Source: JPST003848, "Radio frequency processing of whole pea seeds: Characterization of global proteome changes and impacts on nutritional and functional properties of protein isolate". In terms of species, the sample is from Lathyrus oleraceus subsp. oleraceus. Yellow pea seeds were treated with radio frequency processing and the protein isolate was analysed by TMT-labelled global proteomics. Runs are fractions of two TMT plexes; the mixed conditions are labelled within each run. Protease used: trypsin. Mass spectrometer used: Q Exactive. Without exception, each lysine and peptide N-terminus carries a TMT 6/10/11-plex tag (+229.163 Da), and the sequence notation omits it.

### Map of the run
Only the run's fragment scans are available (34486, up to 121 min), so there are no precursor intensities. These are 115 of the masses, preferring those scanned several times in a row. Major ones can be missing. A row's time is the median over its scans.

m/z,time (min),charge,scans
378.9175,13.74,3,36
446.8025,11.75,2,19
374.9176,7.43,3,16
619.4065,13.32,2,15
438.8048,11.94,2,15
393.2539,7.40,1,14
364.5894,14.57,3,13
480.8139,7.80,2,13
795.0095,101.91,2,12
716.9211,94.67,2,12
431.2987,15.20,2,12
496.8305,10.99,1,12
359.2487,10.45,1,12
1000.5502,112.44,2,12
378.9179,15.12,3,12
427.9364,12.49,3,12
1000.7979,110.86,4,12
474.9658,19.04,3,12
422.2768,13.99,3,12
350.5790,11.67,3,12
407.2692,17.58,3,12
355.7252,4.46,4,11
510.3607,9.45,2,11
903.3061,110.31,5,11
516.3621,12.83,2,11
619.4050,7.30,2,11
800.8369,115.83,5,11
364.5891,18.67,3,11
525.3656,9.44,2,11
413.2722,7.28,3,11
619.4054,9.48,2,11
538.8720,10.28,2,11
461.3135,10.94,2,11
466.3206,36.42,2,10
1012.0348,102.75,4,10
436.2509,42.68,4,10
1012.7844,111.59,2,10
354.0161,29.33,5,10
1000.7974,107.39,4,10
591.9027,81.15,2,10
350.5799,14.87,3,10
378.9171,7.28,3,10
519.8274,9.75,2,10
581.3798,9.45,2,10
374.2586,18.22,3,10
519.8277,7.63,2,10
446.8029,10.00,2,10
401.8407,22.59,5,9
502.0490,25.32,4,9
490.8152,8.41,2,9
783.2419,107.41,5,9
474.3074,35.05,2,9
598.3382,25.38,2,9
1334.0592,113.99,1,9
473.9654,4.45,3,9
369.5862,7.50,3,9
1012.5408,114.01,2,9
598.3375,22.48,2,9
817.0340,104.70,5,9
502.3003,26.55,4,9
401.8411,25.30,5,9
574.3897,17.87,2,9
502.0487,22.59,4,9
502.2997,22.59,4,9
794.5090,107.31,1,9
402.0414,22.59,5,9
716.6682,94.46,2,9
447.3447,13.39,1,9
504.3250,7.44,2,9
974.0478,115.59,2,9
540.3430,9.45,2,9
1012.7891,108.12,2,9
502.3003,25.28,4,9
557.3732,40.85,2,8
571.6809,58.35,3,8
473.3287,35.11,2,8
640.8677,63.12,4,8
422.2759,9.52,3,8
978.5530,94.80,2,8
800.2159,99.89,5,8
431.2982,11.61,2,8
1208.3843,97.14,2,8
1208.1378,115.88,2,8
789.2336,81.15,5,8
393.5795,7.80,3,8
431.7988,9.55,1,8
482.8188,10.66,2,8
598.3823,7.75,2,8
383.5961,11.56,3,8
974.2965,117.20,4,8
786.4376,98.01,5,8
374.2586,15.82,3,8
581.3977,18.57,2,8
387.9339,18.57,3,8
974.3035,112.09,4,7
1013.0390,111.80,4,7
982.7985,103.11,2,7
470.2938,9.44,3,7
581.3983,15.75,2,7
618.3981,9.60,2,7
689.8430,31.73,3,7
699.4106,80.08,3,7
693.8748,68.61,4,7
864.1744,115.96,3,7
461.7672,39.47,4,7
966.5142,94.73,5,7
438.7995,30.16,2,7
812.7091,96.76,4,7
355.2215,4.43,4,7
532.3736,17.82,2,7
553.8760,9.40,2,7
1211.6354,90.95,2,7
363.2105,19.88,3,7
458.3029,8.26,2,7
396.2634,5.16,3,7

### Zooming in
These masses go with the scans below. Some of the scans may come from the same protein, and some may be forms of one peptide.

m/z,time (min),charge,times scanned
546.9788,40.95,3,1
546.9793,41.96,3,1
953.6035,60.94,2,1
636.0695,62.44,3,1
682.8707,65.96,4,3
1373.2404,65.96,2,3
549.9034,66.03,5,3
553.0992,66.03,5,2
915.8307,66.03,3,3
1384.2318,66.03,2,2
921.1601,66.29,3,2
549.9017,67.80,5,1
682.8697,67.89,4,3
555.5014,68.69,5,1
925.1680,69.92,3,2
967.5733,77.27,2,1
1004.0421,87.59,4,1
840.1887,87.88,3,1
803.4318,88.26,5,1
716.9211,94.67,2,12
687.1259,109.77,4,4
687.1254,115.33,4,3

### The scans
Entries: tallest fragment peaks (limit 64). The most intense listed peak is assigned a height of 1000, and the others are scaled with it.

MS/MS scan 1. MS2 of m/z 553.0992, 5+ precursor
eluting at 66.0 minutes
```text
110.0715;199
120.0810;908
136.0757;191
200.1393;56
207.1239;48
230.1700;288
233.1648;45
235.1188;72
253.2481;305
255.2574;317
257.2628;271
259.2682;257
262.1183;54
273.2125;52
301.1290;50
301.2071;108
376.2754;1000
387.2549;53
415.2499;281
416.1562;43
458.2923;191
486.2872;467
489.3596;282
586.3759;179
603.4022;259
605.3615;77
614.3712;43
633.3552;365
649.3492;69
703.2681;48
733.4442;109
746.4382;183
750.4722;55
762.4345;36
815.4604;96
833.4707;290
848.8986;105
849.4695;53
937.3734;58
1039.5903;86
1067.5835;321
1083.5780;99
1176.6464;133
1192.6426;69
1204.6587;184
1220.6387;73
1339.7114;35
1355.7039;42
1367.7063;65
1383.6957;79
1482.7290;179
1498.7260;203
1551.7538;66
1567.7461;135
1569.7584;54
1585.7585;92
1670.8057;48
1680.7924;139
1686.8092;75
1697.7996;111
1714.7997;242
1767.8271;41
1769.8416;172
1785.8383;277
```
Best match: ANAFLSPH(+15.99)HYDSEAILFNIK, 0.25 / ANAFLSPHH(+15.99)YDSEAILFNIK, 0.25 / ANAFLSP(+15.99)HHYDSEAILFNIK, 0.20
What each peak is, assuming the first:
376.2754	y1+
120.0810	imm(F)
486.2872	b3+
633.3552	b4+
833.4707	b6+
230.1700	whole tag
489.3596	y2+
415.2499	b2+
1785.8383	b14+
603.4022	y3+
1714.7997	b13+
1498.7260	b11+
110.0715	imm(H)
136.0757	imm(Y)
458.2923	a3+
746.4382	b5+
586.3759	y3-NH3+
1567.7461	b12-H2O+
733.4442	y4-NH3+
301.2071	b1+
848.8986	b13-H2O++
1083.5780	b8+
815.4604	b6-H2O+
1585.7585	b12+
1383.6957	b10+
605.3615	a4+
1686.8092	a13+
1220.6387	b9+
1192.6426	a9+
750.4722	y4+
262.1183	FN internal
387.2549	a2+
273.2125	a1+
301.1290	HY internal
416.1562	HYD internal
1355.7039	a10+
1767.8271	b14-H2O+

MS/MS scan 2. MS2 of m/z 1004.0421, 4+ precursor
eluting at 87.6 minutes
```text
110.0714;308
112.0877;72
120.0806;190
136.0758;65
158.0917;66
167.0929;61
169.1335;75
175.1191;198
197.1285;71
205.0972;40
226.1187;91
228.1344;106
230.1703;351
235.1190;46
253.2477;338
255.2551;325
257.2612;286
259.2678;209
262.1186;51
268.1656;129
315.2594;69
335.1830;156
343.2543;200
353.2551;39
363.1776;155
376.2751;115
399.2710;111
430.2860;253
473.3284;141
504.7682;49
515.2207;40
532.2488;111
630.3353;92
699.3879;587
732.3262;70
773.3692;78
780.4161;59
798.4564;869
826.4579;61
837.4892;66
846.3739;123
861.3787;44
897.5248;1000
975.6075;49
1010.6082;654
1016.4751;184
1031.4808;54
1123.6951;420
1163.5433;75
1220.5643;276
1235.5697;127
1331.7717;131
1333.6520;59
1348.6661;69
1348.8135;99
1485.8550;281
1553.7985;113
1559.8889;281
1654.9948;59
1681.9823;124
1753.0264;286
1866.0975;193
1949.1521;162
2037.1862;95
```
Best match: LSPGDVVIIPAGHPVAITASSNLNLLAFGINAENNER, 0.90
What each peak is:
897.5248	b7+
798.4564	b6+
1010.6082	b8+
699.3879	b5+
1123.6951	b9+
230.1703	whole tag
110.0714	imm(H)
1753.0264	b16+
1485.8550	b13+
430.2860	b2+
343.2543	b1+
175.1191	y1+
1866.0975	b17+
120.0806	imm(F)
1016.4751	y9+
1949.1521	b18-H2O+
363.1776	PAGH internal
268.1656	PVA internal
1681.9823	b15+
846.3739	y7+
532.2488	y4+
228.1344	NL internal
1348.8135	b12+
226.1187	PAG internal
169.1335	PV-CO internal
1163.5433	y10+
112.0877	imm(R-NH3)
197.1285	PV internal
732.3262	y6+
315.2594	a1+
158.0917	y1-NH3+
235.1190	HP internal
205.0972	FG internal
515.2207	y4-NH3+

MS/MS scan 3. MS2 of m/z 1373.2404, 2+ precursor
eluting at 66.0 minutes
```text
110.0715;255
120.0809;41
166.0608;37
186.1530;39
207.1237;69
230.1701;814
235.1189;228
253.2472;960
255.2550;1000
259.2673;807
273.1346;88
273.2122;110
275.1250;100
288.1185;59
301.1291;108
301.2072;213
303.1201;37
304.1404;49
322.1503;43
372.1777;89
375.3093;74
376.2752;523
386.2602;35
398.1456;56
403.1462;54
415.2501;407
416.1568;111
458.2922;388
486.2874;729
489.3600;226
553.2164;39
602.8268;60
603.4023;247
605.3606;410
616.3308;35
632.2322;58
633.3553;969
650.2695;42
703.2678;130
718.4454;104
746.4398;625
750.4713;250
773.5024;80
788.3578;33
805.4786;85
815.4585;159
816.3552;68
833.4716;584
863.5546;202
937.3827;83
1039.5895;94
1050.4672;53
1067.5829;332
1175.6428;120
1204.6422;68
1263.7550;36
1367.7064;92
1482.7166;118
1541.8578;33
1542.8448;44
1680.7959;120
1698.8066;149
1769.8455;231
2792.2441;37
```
Best match: ANAFLSPHHYDSEAILFNIK, 0.99
What each peak is:
633.3553	b4+
230.1701	whole tag
486.2874	b3+
746.4398	b5+
833.4716	b6+
376.2752	y1+
605.3606	a4+
415.2501	b2+
458.2922	a3+
1067.5829	b8+
110.0715	imm(H)
750.4713	y4+
603.4023	y3+
1769.8455	b14+
235.1189	PH internal
489.3600	y2+
301.2072	b1+
863.5546	y5+
815.4585	b6-H2O+
1698.8066	b13+
1680.7959	b13-H2O+
416.1568	HYD internal
273.2122	a1+
301.1291	HY internal
718.4454	a5+
275.1250	HH internal
1039.5895	a8+
1367.7064	b10+
372.1777	PHH internal
273.1346	HY-CO internal
805.4786	a6+
207.1237	PH-CO internal
1204.6422	b9+
288.1185	SEA internal
403.1462	DSEA internal
304.1404	SPH-H2O internal
322.1503	SPH internal
650.2695	PHHYD internal
120.0809	imm(F)
553.2164	HHYD internal
1263.7550	y9+
616.3308	b4-NH3+

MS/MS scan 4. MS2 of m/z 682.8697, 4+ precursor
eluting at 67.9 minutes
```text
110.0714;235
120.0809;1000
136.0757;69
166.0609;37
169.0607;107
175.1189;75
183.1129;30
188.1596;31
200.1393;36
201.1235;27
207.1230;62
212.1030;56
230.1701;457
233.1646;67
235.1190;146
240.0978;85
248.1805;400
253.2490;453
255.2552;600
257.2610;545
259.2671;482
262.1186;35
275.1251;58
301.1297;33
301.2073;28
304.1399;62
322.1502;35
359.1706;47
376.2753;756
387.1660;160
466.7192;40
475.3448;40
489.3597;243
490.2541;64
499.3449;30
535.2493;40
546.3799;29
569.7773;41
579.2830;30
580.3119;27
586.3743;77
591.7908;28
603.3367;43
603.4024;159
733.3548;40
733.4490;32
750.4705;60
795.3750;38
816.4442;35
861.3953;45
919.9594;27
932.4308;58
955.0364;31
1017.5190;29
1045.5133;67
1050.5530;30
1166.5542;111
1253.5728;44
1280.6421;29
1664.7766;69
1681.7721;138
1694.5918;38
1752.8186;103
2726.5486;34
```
Against scan 3, the neutral mass is about 17.02 Da lighter. Recurring here: scan 3's b1+, y1+, y2+, y3+ and y4+. Moved by the same mass: scan 3's b6+ to 816.4442, b8+ to 1050.5530, b13+ to 1681.7721, b14+ to 1752.8186.
Best match: AN(-17.03)AFLSPHHYDSEAILFNIK, 0.70
What each peak is:
120.0809	imm(F)
376.2753	y1+
230.1701	whole tag
489.3597	y2+
110.0714	imm(H)
603.4024	y3+
1681.7721	b13+
1752.8186	b14+
586.3743	y3-NH3+
136.0757	imm(Y)
304.1399	SPH-H2O internal
750.4705	y4+
733.3548	b11++
816.4442	b6+
322.1502	SPH internal
733.4490	y4-NH3+
1050.5530	b8+
301.2073	b1+

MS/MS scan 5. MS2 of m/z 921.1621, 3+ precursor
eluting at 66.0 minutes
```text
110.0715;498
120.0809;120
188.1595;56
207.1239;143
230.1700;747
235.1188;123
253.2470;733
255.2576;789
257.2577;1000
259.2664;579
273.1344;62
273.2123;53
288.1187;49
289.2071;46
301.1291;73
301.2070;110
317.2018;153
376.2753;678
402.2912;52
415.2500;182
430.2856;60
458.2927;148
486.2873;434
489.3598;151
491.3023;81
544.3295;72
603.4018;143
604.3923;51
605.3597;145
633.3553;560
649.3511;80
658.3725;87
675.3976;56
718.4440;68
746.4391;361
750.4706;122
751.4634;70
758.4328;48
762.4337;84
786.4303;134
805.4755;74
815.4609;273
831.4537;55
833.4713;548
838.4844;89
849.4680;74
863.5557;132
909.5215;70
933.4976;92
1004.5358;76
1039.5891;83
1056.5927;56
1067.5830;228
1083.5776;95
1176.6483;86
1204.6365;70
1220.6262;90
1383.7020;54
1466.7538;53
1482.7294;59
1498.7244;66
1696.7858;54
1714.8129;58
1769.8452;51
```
Best match: ANAFLSPHH(+15.99)YDSEAILFNIK, 0.45 / ANAFLSPH(+15.99)HYDSEAILFNIK, 0.15 / ANAFLSP(+15.99)HHYDSEAILFNIK, 0.10
What each peak is, assuming the first:
230.1700	whole tag
376.2753	y1+
633.3553	b4+
833.4713	b6+
110.0715	imm(H)
486.2873	b3+
746.4391	b5+
815.4609	b6-H2O+
1067.5830	b8+
415.2500	b2+
489.3598	y2+
458.2927	a3+
605.3597	a4+
603.4018	y3+
207.1239	PH-CO internal
863.5557	y5+
235.1188	PH internal
750.4706	y4+
120.0809	imm(F)
301.2070	b1+
1220.6262	b9+
1039.5891	a8+
805.4755	a6+
718.4440	a5+
1498.7244	b11+
1714.8129	b13+
1383.7020	b10+
1696.7858	b13-H2O+
273.2123	a1+
288.1187	SEA internal

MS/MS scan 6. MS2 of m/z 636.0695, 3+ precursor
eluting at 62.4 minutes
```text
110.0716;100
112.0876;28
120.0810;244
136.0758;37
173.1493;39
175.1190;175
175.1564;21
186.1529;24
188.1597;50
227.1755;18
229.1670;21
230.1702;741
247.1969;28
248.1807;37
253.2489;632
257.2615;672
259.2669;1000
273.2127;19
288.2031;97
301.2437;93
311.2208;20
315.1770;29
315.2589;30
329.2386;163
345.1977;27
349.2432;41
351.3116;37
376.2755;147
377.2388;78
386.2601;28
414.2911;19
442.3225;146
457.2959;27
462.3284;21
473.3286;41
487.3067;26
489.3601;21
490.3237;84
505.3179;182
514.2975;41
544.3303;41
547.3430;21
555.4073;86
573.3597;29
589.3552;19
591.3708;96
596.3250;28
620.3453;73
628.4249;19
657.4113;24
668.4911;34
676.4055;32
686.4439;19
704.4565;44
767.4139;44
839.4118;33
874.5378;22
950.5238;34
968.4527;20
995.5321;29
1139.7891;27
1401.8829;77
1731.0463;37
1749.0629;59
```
Best match: VLILNKFN(+0.98)EK, 0.99
What each peak is:
230.1702	whole tag
120.0810	imm(F)
505.3179	y2+
329.2386	b1+
376.2755	y1+
442.3225	b2+
301.2437	a1+
555.4073	b3+
1401.8829	b8+
620.3453	y3+
767.4139	y4+
668.4911	b4+
676.4055	y7++
1139.7891	b6+
487.3067	y2-H2O+

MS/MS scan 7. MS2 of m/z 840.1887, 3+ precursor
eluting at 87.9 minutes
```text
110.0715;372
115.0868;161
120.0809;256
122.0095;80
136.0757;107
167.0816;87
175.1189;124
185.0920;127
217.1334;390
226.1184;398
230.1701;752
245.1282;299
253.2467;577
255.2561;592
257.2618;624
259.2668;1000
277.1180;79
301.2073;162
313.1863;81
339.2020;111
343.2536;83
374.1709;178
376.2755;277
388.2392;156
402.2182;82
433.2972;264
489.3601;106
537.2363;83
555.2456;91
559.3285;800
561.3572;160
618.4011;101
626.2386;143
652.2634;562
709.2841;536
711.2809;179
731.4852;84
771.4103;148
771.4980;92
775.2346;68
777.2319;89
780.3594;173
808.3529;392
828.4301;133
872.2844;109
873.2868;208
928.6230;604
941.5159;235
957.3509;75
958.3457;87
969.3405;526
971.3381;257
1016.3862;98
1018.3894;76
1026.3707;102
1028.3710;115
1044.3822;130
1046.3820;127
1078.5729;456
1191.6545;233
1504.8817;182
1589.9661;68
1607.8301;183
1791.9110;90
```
Best match: LLKN(+0.98)IENYGLAVLEIK, 0.50
What each peak is:
230.1701	whole tag
928.6230	b4+
376.2755	y1+
1504.8817	b9+
136.0757	imm(Y)
489.3601	y2+
618.4011	y3+
731.4852	y4+
343.2536	b1+

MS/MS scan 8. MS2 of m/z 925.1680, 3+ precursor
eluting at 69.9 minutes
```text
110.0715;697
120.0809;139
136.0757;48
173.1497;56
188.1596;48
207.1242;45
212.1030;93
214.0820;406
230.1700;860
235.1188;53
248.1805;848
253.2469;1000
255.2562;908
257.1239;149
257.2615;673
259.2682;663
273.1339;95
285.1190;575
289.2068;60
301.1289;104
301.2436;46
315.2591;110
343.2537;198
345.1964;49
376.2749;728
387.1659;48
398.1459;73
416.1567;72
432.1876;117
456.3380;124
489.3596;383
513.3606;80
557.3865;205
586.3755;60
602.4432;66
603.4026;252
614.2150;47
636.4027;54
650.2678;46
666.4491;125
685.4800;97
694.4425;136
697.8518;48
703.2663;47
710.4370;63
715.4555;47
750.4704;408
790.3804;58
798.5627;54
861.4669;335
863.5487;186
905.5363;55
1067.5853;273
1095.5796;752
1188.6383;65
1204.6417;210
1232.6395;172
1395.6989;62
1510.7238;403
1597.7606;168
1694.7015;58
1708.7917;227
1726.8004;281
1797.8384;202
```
Compared with scan 3, the neutral mass is about 28.02 Da heavier. Recurring here: scan 3's y1+, y2+, y3+, y4+ and y5+. Shifted by that mass: that scan's b8+ to 1095.5796, b9+ to 1232.6395, b10+ to 1395.6989, b13+ to 1726.8004, b14+ to 1797.8384.
Best match: ANAFLS(+27.99)PHHYDSEAILFNIK, 0.80
What each peak is:
230.1700	whole tag
1095.5796	b8+
376.2749	y1+
110.0715	imm(H)
750.4704	y4+
1510.7238	b11+
489.3596	y2+
861.4669	b6+
1726.8004	b13+
1067.5853	a8+
603.4026	y3+
1708.7917	b13-H2O+
1204.6417	a9+
1797.8384	b14+
863.5487	y5+
1232.6395	b9+
1597.7606	b12+
120.0809	imm(F)
416.1567	HYD internal
1395.6989	b10+
586.3755	y3-NH3+
790.3804	b12-H2O++
136.0757	imm(Y)
650.2678	PHHYD internal

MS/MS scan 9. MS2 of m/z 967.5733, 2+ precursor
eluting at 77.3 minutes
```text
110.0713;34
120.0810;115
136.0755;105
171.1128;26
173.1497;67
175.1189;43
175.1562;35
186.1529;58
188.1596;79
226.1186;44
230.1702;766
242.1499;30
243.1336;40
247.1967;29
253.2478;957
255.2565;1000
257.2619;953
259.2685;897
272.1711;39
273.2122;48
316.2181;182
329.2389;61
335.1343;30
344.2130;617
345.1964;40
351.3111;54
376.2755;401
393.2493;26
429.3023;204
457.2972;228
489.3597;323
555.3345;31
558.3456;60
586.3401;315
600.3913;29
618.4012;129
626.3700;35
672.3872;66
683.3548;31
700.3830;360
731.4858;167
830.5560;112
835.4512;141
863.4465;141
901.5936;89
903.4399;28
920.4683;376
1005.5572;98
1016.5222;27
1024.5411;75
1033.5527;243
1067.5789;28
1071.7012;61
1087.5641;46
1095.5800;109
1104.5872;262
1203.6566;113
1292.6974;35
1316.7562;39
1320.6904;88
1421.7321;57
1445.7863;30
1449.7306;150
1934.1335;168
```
Best match: NIENYGLAVLEIK, 0.99
What each peak is:
230.1702	whole tag
344.2130	b1+
376.2755	y1+
920.4683	b6+
700.3830	b4+
489.3597	y2+
586.3401	b3+
1104.5872	b8+
1033.5527	b7+
457.2972	b2+
429.3023	a2+
316.2181	a1+
1934.1335	prec+
731.4858	y4+
863.4465	b5+
835.4512	a5+
618.4012	y3+
1203.6566	b9+
830.5560	y5+
136.0755	imm(Y)
1005.5572	a7+
901.5936	y6+
672.3872	a4+
1071.7012	y8+
558.3456	a3+
1087.5641	b8-NH3+
243.1336	IE internal
683.3548	b4-NH3+
1445.7863	b11+
242.1499	GLA internal
335.1343	NYG internal
600.3913	y3-H2O+
903.4399	b6-NH3+
1016.5222	b7-NH3+
171.1128	GL internal

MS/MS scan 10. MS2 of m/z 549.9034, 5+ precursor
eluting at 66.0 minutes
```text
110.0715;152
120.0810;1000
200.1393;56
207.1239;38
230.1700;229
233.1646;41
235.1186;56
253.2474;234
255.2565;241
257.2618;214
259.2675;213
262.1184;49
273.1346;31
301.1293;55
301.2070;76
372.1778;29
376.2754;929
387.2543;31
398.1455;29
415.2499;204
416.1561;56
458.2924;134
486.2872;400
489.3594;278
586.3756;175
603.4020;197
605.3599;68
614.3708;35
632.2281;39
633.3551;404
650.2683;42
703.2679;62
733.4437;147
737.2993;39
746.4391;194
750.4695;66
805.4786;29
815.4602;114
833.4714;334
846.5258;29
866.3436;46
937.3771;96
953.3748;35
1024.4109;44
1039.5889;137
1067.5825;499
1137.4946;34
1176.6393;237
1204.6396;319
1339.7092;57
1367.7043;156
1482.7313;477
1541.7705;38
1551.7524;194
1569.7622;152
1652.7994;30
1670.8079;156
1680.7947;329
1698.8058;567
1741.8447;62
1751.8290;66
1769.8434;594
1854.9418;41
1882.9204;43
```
The same neutral mass as scan 3, at another charge and at about the same time. Recurring here: scan 3's b9+, b10+, b13+, b14+, y1+, y2+, y3+ and y4+.
Best match: ANAFLSPHHYDSEAILFNIK, 0.99
What each peak is:
120.0810	imm(F)
376.2754	y1+
1769.8434	b14+
1698.8058	b13+
1067.5825	b8+
1482.7313	b11+
633.3551	b4+
486.2872	b3+
833.4714	b6+
1680.7947	b13-H2O+
1204.6396	b9+
489.3594	y2+
1176.6393	a9+
230.1700	whole tag
415.2499	b2+
603.4020	y3+
1551.7524	b12-H2O+
746.4391	b5+
586.3756	y3-NH3+
1367.7043	b10+
1670.8079	a13+
110.0715	imm(H)
1569.7622	b12+
733.4437	y4-NH3+
1039.5889	a8+
458.2924	a3+
815.4602	b6-H2O+
301.2070	b1+
605.3599	a4+
1751.8290	b14-H2O+
750.4695	y4+
1741.8447	a14+
1339.7092	a10+
416.1561	HYD internal
235.1186	PH internal
301.1293	HY internal
262.1184	FN internal
1882.9204	b15+
650.2683	PHHYD internal
1854.9418	a15+
737.2993	PHHYDS internal
207.1239	PH-CO internal
1541.7705	a12+
273.1346	HY-CO internal
387.2543	a2+
372.1778	PHH internal
846.5258	y5-NH3+
805.4786	a6+

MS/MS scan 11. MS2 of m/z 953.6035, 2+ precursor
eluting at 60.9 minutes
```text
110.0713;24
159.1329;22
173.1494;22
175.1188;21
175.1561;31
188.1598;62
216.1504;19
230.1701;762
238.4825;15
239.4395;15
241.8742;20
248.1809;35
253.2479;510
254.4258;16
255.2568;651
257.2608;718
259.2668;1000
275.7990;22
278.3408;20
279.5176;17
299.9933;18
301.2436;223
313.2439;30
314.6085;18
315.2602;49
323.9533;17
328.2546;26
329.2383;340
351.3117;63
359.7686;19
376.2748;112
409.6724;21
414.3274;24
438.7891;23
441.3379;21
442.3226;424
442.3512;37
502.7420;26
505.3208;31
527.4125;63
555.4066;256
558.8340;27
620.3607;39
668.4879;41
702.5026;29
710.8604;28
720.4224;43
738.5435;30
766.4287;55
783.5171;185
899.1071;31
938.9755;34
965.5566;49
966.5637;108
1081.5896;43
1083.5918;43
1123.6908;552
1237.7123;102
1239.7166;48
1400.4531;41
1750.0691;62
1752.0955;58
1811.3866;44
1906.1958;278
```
The same neutral mass as scan 6, at another charge. A modification may sit on another residue here, which would move the fragments between the two sites. Shared peaks include scan 6's b1+, b2+, b3+, b4+, y1+ and y2+.
Best match: VLILN(+0.98)KFNEK, 0.90
What each peak is:
230.1701	whole tag
1123.6908	y5+
442.3226	b2+
329.2383	b1+
1906.1958	prec+
555.4066	b3+
301.2436	a1+
783.5171	b5+
376.2748	y1+
527.4125	a3+
766.4287	y4+
668.4879	b4+
620.3607	N(+0.98)KF internal
505.3208	y2+
414.3274	a2+

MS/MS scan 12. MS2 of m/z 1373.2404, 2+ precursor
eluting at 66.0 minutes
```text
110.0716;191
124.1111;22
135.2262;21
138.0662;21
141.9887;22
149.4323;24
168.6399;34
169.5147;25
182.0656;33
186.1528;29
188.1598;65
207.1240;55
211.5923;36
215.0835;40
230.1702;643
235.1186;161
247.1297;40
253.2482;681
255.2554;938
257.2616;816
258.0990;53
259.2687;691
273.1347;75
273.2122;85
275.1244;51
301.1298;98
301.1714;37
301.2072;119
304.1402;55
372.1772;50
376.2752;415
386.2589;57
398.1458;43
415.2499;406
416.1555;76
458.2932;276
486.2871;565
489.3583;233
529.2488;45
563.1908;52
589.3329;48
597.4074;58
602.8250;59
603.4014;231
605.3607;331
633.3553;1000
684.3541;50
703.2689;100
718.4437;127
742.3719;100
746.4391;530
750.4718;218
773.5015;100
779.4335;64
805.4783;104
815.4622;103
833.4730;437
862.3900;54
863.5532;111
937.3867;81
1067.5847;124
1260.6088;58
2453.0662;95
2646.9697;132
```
The same precursor as scan 3 and at about the same time. Shared peaks include scan 3's b5+, b6+, b8+, y1+, y2+, y3+, y4+ and y5+.
Best match: ANAFLSPHHYDSEAILFNIK, 0.99
What each peak is:
633.3553	b4+
230.1702	whole tag
486.2871	b3+
746.4391	b5+
833.4730	b6+
376.2752	y1+
415.2499	b2+
605.3607	a4+
458.2932	a3+
489.3583	y2+
603.4014	y3+
750.4718	y4+
110.0716	imm(H)
235.1186	PH internal
718.4437	a5+
1067.5847	b8+
301.2072	b1+
863.5532	y5+
805.4783	a6+
815.4622	b6-H2O+
301.1298	HY internal
273.2122	a1+
416.1555	HYD internal
273.1347	HY-CO internal
207.1240	PH-CO internal
275.1244	HH internal
684.3541	b10++
372.1772	PHH internal
247.1297	HH-CO internal

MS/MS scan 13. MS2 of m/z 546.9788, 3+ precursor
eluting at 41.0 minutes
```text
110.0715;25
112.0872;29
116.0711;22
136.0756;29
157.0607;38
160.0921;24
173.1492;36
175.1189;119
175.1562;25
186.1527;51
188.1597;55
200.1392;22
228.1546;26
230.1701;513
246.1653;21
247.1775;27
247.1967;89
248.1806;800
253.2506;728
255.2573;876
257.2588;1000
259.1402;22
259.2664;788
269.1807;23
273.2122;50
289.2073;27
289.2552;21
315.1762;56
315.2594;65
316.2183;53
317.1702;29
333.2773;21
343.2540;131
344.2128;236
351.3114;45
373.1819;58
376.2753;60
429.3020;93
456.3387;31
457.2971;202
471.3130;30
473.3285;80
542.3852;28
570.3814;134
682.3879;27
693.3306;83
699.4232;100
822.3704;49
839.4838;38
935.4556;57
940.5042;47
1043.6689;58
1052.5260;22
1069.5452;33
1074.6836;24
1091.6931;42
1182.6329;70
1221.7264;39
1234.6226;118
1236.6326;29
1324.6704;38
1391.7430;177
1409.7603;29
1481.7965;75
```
Best match: NILEASYNT(+27.99)K, 0.25
What each peak is:
230.1701	whole tag
344.2128	b1+
457.2971	b2+
570.3814	b3+
699.4232	b4+
429.3020	a2+
376.2753	y1+
316.2183	a1+
839.4838	b6-H2O+
1069.5452	y7+
136.0756	imm(Y)
542.3852	a3+

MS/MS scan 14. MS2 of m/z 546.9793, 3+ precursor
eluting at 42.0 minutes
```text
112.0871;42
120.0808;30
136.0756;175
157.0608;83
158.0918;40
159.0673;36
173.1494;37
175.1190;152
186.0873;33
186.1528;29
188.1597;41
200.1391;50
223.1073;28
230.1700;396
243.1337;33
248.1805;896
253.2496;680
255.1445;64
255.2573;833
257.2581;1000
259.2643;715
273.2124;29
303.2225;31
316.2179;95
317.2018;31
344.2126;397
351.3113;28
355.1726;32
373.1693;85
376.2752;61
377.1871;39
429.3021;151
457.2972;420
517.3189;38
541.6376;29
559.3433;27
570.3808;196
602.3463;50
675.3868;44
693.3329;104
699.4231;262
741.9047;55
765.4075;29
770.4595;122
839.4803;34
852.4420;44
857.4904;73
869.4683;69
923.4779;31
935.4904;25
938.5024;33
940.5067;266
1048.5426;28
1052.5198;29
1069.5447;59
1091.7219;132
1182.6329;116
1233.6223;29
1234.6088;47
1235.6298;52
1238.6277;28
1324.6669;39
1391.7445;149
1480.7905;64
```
Best match: NILEASYNT(+27.99)K, 0.80
What each peak is:
457.2972	b2+
344.2126	b1+
230.1700	whole tag
699.4231	b4+
570.3808	b3+
136.0756	imm(Y)
429.3021	a2+
770.4595	b5+
316.2179	a1+
857.4904	b6+
376.2752	y1+
1069.5447	y7+
839.4803	b6-H2O+

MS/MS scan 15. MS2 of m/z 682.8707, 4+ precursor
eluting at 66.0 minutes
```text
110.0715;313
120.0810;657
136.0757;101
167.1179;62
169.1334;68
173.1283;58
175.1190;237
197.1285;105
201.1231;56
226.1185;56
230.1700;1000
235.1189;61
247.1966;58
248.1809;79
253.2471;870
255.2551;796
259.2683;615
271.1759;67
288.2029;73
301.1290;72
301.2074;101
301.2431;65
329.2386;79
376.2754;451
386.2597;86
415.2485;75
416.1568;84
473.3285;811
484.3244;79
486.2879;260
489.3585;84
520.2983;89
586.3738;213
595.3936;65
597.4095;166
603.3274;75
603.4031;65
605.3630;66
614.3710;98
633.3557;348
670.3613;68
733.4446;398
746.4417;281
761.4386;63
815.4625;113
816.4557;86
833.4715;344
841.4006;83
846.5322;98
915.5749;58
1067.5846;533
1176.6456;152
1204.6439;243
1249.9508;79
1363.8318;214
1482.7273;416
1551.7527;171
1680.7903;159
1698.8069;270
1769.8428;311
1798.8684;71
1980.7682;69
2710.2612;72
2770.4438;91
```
Compared with scan 3, the neutral mass is about 17.01 Da lighter. Shared peaks include scan 3's b5+, b6+, b8+, b9+, b13+, b14+, y1+ and y2+. Shifted by that mass: that scan's y4+ to 733.4446, y5+ to 846.5322.
Best match: ANAFLSPHHYDSEAILFN(-17.03)IK, 0.65
What each peak is:
230.1700	whole tag
120.0810	imm(F)
1067.5846	b8+
376.2754	y1+
1482.7273	b11+
733.4446	y4+
633.3557	b4+
833.4715	b6+
110.0715	imm(H)
1769.8428	b14+
746.4417	b5+
1698.8069	b13+
486.2879	b3+
1204.6439	b9+
586.3738	y3+
1551.7527	b12-H2O+
1680.7903	b13-H2O+
1176.6456	a9+
815.4625	b6-H2O+
136.0757	imm(Y)
301.2074	b1+
846.5322	y5+
489.3585	y2+
416.1568	HYD internal
841.4006	b13-NH3++
415.2485	b2+
301.1290	HY internal
605.3630	a4+
235.1189	PH internal
173.1283	LS-CO internal
201.1231	LS internal

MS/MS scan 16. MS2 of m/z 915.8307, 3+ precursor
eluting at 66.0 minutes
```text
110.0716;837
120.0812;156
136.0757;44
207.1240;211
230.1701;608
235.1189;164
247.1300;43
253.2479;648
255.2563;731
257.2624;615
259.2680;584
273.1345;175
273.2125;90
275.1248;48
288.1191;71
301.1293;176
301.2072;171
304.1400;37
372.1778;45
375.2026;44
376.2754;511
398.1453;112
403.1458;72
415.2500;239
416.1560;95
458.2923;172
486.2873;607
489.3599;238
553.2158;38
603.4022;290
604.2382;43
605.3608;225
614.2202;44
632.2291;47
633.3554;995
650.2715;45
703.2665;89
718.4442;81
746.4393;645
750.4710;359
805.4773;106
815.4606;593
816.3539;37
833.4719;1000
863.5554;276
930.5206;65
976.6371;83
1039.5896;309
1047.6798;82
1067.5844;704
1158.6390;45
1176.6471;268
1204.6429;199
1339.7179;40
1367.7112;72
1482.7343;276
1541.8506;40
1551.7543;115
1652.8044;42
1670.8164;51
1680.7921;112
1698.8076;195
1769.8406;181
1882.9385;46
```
The same neutral mass as scan 3, in a different charge state and at about the same time. Recurring here: scan 3's b10+, b13+, b14+, y1+, y2+, y3+, y4+ and y5+.
Best match: ANAFLSPHHYDSEAILFNIK, 0.99
What each peak is:
833.4719	b6+
633.3554	b4+
110.0716	imm(H)
1067.5844	b8+
746.4393	b5+
230.1701	whole tag
486.2873	b3+
815.4606	b6-H2O+
376.2754	y1+
750.4710	y4+
1039.5896	a8+
603.4022	y3+
863.5554	y5+
1482.7343	b11+
1176.6471	a9+
415.2500	b2+
489.3599	y2+
605.3608	a4+
207.1240	PH-CO internal
1204.6429	b9+
1698.8076	b13+
1769.8406	b14+
301.1293	HY internal
273.1345	HY-CO internal
458.2923	a3+
301.2072	b1+
235.1189	PH internal
120.0812	imm(F)
1551.7543	b12-H2O+
1680.7921	b13-H2O+
805.4773	a6+
416.1560	HYD internal
273.2125	a1+
976.6371	y6+
1047.6798	y7+
718.4442	a5+
403.1458	DSEA internal
1367.7112	b10+
288.1191	SEA internal
930.5206	b7+
1670.8164	a13+
275.1248	HH internal
1882.9385	b15+
372.1778	PHH internal
650.2715	PHHYD internal
136.0757	imm(Y)
375.2026	LFN internal
247.1300	HH-CO internal
1339.7179	a10+
1541.8506	y11+
553.2158	HHYD internal

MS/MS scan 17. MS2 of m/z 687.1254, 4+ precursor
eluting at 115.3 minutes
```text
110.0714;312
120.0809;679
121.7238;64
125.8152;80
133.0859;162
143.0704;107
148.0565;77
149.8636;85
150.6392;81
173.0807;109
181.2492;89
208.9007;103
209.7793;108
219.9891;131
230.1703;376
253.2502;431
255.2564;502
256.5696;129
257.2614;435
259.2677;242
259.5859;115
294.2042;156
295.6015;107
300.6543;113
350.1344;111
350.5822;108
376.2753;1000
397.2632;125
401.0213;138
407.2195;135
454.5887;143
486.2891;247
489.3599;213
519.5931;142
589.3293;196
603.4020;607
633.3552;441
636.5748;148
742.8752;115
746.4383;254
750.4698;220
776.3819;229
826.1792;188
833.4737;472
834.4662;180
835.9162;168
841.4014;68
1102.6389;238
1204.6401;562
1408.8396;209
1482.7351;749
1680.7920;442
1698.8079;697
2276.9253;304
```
The same neutral mass as scan 16, in a different charge state, but 49 min later. The peaks in common include that scan's b6+, b9+, b11+, b13+, y1+, y2+, y3+ and y4+.
Best match: ANAFLSPHHYDSEAILFNIK, 0.99
What each peak is:
376.2753	y1+
1482.7351	b11+
1698.8079	b13+
120.0809	imm(F)
603.4020	y3+
1204.6401	b9+
833.4737	b6+
1680.7920	b13-H2O+
633.3552	b4+
230.1703	whole tag
110.0714	imm(H)
746.4383	b5+
486.2891	b3+
776.3819	b12-H2O++
750.4698	y4+
489.3599	y2+
841.4014	b13-NH3++

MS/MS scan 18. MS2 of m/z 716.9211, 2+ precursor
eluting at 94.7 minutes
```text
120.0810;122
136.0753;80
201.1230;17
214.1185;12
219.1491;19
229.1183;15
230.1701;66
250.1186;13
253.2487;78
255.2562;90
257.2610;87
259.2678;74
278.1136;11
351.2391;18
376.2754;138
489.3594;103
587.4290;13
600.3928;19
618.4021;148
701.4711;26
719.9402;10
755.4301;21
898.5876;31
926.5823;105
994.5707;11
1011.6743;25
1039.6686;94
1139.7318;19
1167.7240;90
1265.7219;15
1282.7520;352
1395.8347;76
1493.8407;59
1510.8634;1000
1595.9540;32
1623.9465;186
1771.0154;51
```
Best match: unidentified

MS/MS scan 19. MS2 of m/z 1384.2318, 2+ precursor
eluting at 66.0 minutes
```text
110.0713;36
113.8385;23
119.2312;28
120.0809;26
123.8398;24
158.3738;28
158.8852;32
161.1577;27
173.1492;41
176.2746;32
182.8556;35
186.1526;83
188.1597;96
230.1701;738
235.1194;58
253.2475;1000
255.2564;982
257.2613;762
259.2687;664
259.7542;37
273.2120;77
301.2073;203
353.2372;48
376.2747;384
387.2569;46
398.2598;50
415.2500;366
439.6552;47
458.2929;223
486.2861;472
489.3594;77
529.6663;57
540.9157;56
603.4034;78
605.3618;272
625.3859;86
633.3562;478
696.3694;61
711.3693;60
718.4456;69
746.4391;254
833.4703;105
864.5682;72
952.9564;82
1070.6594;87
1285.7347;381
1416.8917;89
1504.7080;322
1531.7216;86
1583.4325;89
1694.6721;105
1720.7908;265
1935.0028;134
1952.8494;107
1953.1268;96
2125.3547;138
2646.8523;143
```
Relative to scan 10, the neutral mass is about 21.97 Da heavier. Shared peaks include that scan's b2+, b3+, b4+, b5+, b6+, y1+, y2+ and y3+. Shifted by that mass: scan 10's b11+ to 1504.7080, b13+ to 1720.7908.
Best match: ANAFLSPHHYDSEAILFNIK with a sodium ion in place of a proton (+21.982 Da); the site is not settled, 0.90
What each peak is:
230.1701	whole tag
633.3562	b4+
486.2861	b3+
376.2747	y1+
415.2500	b2+
1504.7080	b11+
605.3618	a4+
1720.7908	b13+
746.4391	b5+
458.2929	a3+
301.2073	b1+
1935.0028	y14+
833.4703	b6+
952.9564	b15++
603.4034	y3+
489.3594	y2+
273.2120	a1+
718.4456	a5+
387.2569	a2+
110.0713	imm(H)
120.0809	imm(F)

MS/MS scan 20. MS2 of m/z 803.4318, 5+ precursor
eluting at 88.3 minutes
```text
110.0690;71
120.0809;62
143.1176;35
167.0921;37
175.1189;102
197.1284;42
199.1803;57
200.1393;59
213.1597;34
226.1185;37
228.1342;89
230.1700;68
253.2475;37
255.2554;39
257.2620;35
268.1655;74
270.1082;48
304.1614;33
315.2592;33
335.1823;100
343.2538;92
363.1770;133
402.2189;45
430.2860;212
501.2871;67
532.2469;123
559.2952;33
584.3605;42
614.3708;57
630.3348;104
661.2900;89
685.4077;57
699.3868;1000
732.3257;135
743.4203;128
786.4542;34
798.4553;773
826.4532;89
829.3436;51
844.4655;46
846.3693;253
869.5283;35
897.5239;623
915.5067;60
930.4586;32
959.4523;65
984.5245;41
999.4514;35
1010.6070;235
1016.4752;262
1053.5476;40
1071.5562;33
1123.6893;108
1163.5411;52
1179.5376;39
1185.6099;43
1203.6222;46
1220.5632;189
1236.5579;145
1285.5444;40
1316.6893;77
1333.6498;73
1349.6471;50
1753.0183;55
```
The same neutral mass as scan 2, at another charge. Recurring here: scan 2's b9+, b16+, y1+, y4+, y6+, y7+, y9+ and y10+.
Best match: LSPGDVVIIPAGHPVAITASSNLNLLAFGINAENNER, 0.90
What each peak is:
699.3868	b5+
798.4553	b6+
897.5239	b7+
1016.4752	y9+
846.3693	y7+
1010.6070	b8+
430.2860	b2+
732.3257	y6+
363.1770	PAGH internal
532.2469	y4+
1123.6893	b9+
175.1189	y1+
343.2538	b1+
661.2900	y5+
228.1342	NL internal
268.1655	PVA internal
110.0690	imm(H)
230.1700	whole tag
959.4523	y8+
120.0809	imm(F)
200.1393	NL-CO internal
1753.0183	b16+
1163.5411	y10+
829.3436	y7-NH3+
270.1082	PGD internal
584.3605	b4+
197.1284	PV internal
226.1185	PAG internal
869.5283	a7+
999.4514	y9-NH3+
213.1597	VI internal
559.2952	PAGHPV internal
315.2592	a1+
304.1614	y2+

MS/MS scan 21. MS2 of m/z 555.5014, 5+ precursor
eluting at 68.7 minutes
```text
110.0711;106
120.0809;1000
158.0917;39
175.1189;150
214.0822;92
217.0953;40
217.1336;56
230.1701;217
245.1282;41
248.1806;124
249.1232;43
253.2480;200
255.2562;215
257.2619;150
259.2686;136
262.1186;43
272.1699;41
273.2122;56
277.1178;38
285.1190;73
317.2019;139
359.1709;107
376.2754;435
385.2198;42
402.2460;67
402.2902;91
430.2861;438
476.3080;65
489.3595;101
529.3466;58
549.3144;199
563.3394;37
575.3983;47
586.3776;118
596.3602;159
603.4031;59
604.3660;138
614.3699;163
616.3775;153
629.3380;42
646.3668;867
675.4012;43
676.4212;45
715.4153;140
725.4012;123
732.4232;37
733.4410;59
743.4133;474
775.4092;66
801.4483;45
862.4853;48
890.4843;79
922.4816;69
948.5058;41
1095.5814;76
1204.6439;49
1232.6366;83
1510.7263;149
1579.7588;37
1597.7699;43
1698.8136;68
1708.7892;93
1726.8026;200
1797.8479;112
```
Best match: ANAFLS(+27.99)PHHYDSEAILFNIK, 0.30
What each peak is:
120.0809	imm(F)
376.2754	y1+
230.1701	whole tag
1726.8026	b13+
1510.7263	b11+
586.3776	y3-NH3+
1797.8479	b14+
110.0711	imm(H)
489.3595	y2+
1708.7892	b13-H2O+
1232.6366	b9+
1095.5814	b8+
1698.8136	a13+
733.4410	y4-NH3+
603.4031	y3+
273.2122	a1+
1204.6439	a9+
1597.7699	b12+
1579.7588	b12-H2O+

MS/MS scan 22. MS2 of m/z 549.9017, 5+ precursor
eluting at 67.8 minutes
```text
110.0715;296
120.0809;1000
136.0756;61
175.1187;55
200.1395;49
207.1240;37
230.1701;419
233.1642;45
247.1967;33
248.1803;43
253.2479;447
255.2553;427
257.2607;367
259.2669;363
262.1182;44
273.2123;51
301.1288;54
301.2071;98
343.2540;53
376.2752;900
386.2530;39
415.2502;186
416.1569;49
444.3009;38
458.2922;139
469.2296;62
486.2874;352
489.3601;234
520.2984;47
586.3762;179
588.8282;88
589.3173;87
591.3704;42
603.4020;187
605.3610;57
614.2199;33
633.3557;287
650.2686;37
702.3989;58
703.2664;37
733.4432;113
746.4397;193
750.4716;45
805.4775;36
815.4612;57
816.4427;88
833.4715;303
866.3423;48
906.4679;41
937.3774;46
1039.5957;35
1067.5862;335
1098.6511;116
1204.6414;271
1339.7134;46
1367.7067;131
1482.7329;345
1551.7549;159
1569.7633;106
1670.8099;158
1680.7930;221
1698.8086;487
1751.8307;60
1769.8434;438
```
The same neutral mass as scan 17, at another charge, but 48 min earlier. Shared peaks include scan 17's b6+, b9+, b11+, b13+, y1+, y2+, y3+ and y4+.
Best match: ANAFLSPHHYDSEAILFNIK, 0.99
What each peak is:
120.0809	imm(F)
376.2752	y1+
1698.8086	b13+
1769.8434	b14+
230.1701	whole tag
486.2874	b3+
1482.7329	b11+
1067.5862	b8+
833.4715	b6+
110.0715	imm(H)
633.3557	b4+
1204.6414	b9+
489.3601	y2+
1680.7930	b13-H2O+
746.4397	b5+
603.4020	y3+
415.2502	b2+
586.3762	y3-NH3+
1551.7549	b12-H2O+
1670.8099	a13+
458.2922	a3+
1367.7067	b10+
733.4432	y4-NH3+
1569.7633	b12+
301.2071	b1+
816.4427	b6-NH3+
136.0756	imm(Y)
1751.8307	b14-H2O+
815.4612	b6-H2O+
605.3610	a4+
301.1288	HY internal
273.2123	a1+
416.1569	HYD internal
1339.7134	a10+
750.4716	y4+
262.1182	FN internal
650.2686	PHHYD internal
805.4775	a6+
1039.5957	a8+

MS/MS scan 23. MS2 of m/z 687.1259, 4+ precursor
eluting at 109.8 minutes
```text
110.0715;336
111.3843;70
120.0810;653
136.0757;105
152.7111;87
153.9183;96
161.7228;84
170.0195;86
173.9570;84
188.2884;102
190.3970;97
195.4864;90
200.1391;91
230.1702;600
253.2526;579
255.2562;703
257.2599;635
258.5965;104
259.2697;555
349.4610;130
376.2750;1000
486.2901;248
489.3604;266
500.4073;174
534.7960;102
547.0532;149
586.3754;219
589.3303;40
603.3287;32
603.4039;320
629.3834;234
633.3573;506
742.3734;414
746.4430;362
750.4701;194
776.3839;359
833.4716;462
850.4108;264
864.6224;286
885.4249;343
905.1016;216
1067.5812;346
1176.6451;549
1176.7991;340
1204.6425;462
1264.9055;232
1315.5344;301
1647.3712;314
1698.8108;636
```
The same precursor as scan 17, but 6 min earlier. The peaks in common include scan 17's b5+, b6+, b9+, b13+, y1+, y2+, y3+ and y4+.
Best match: ANAFLSPHHYDSEAILFNIK, 0.99
What each peak is:
376.2750	y1+
120.0810	imm(F)
1698.8108	b13+
230.1702	whole tag
1176.6451	a9+
633.3573	b4+
833.4716	b6+
1204.6425	b9+
746.4430	b5+
776.3839	b12-H2O++
1067.5812	b8+
885.4249	b14++
110.0715	imm(H)
603.4039	y3+
489.3604	y2+
486.2901	b3+
586.3754	y3-NH3+
750.4701	y4+
136.0757	imm(Y)

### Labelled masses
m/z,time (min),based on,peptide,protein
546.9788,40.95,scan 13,NILEASYNT(+27.99)K (only a guess),"cvc, if the peptide is right"
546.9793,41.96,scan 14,NILEASYNT(+27.99)K (uncertain),"cvc, if the peptide is right"
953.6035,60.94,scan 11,VLILN(+0.98)KFNEK,p54
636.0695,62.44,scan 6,VLILNKFN(+0.98)EK,p54
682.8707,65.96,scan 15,ANAFLSPHHYDSEAILFN(-17.03)IK (uncertain),"p54, if the peptide is right"
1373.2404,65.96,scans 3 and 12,ANAFLSPHHYDSEAILFNIK,p54
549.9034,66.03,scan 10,ANAFLSPHHYDSEAILFNIK,p54
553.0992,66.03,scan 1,ANAFLSPH(+15.99)HYDSEAILFNIK (only a guess),"p54, if the peptide is right"
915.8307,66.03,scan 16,ANAFLSPHHYDSEAILFNIK,p54
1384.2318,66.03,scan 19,"ANAFLSPHHYDSEAILFNIK and a sodium ion in place of a proton (+21.982 Da), position not fixed by the fragments",p54
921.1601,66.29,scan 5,ANAFLSPHH(+15.99)YDSEAILFNIK (only a guess),"p54, if the peptide is right"
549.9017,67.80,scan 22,ANAFLSPHHYDSEAILFNIK,p54
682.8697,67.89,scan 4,AN(-17.03)AFLSPHHYDSEAILFNIK (uncertain),"p54, if the peptide is right"
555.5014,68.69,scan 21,ANAFLS(+27.99)PHHYDSEAILFNIK (only a guess),"p54, if the peptide is right"
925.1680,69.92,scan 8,ANAFLS(+27.99)PHHYDSEAILFNIK (uncertain),"p54, if the peptide is right"
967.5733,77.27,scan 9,NIENYGLAVLEIK,p54
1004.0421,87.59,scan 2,LSPGDVVIIPAGHPVAITASSNLNLLAFGINAENNER,cvc
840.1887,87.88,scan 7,LLKN(+0.98)IENYGLAVLEIK (uncertain),"p54, if the peptide is right"
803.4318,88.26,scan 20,LSPGDVVIIPAGHPVAITASSNLNLLAFGINAENNER,cvc
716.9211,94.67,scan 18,no label,-
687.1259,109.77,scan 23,ANAFLSPHHYDSEAILFNIK,p54
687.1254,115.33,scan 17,ANAFLSPHHYDSEAILFNIK,p54

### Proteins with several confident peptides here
- Scans 3, 6, 9, 10, 11, 12, 16, 17, 19, 22 and 23: 3 peptides of p54 protein (p54, O49927). These scans cover residues 109-118 and 124-156 of its 483 residues. Scans 1, 4, 5, 7, 8, 15 and 21 may belong here too.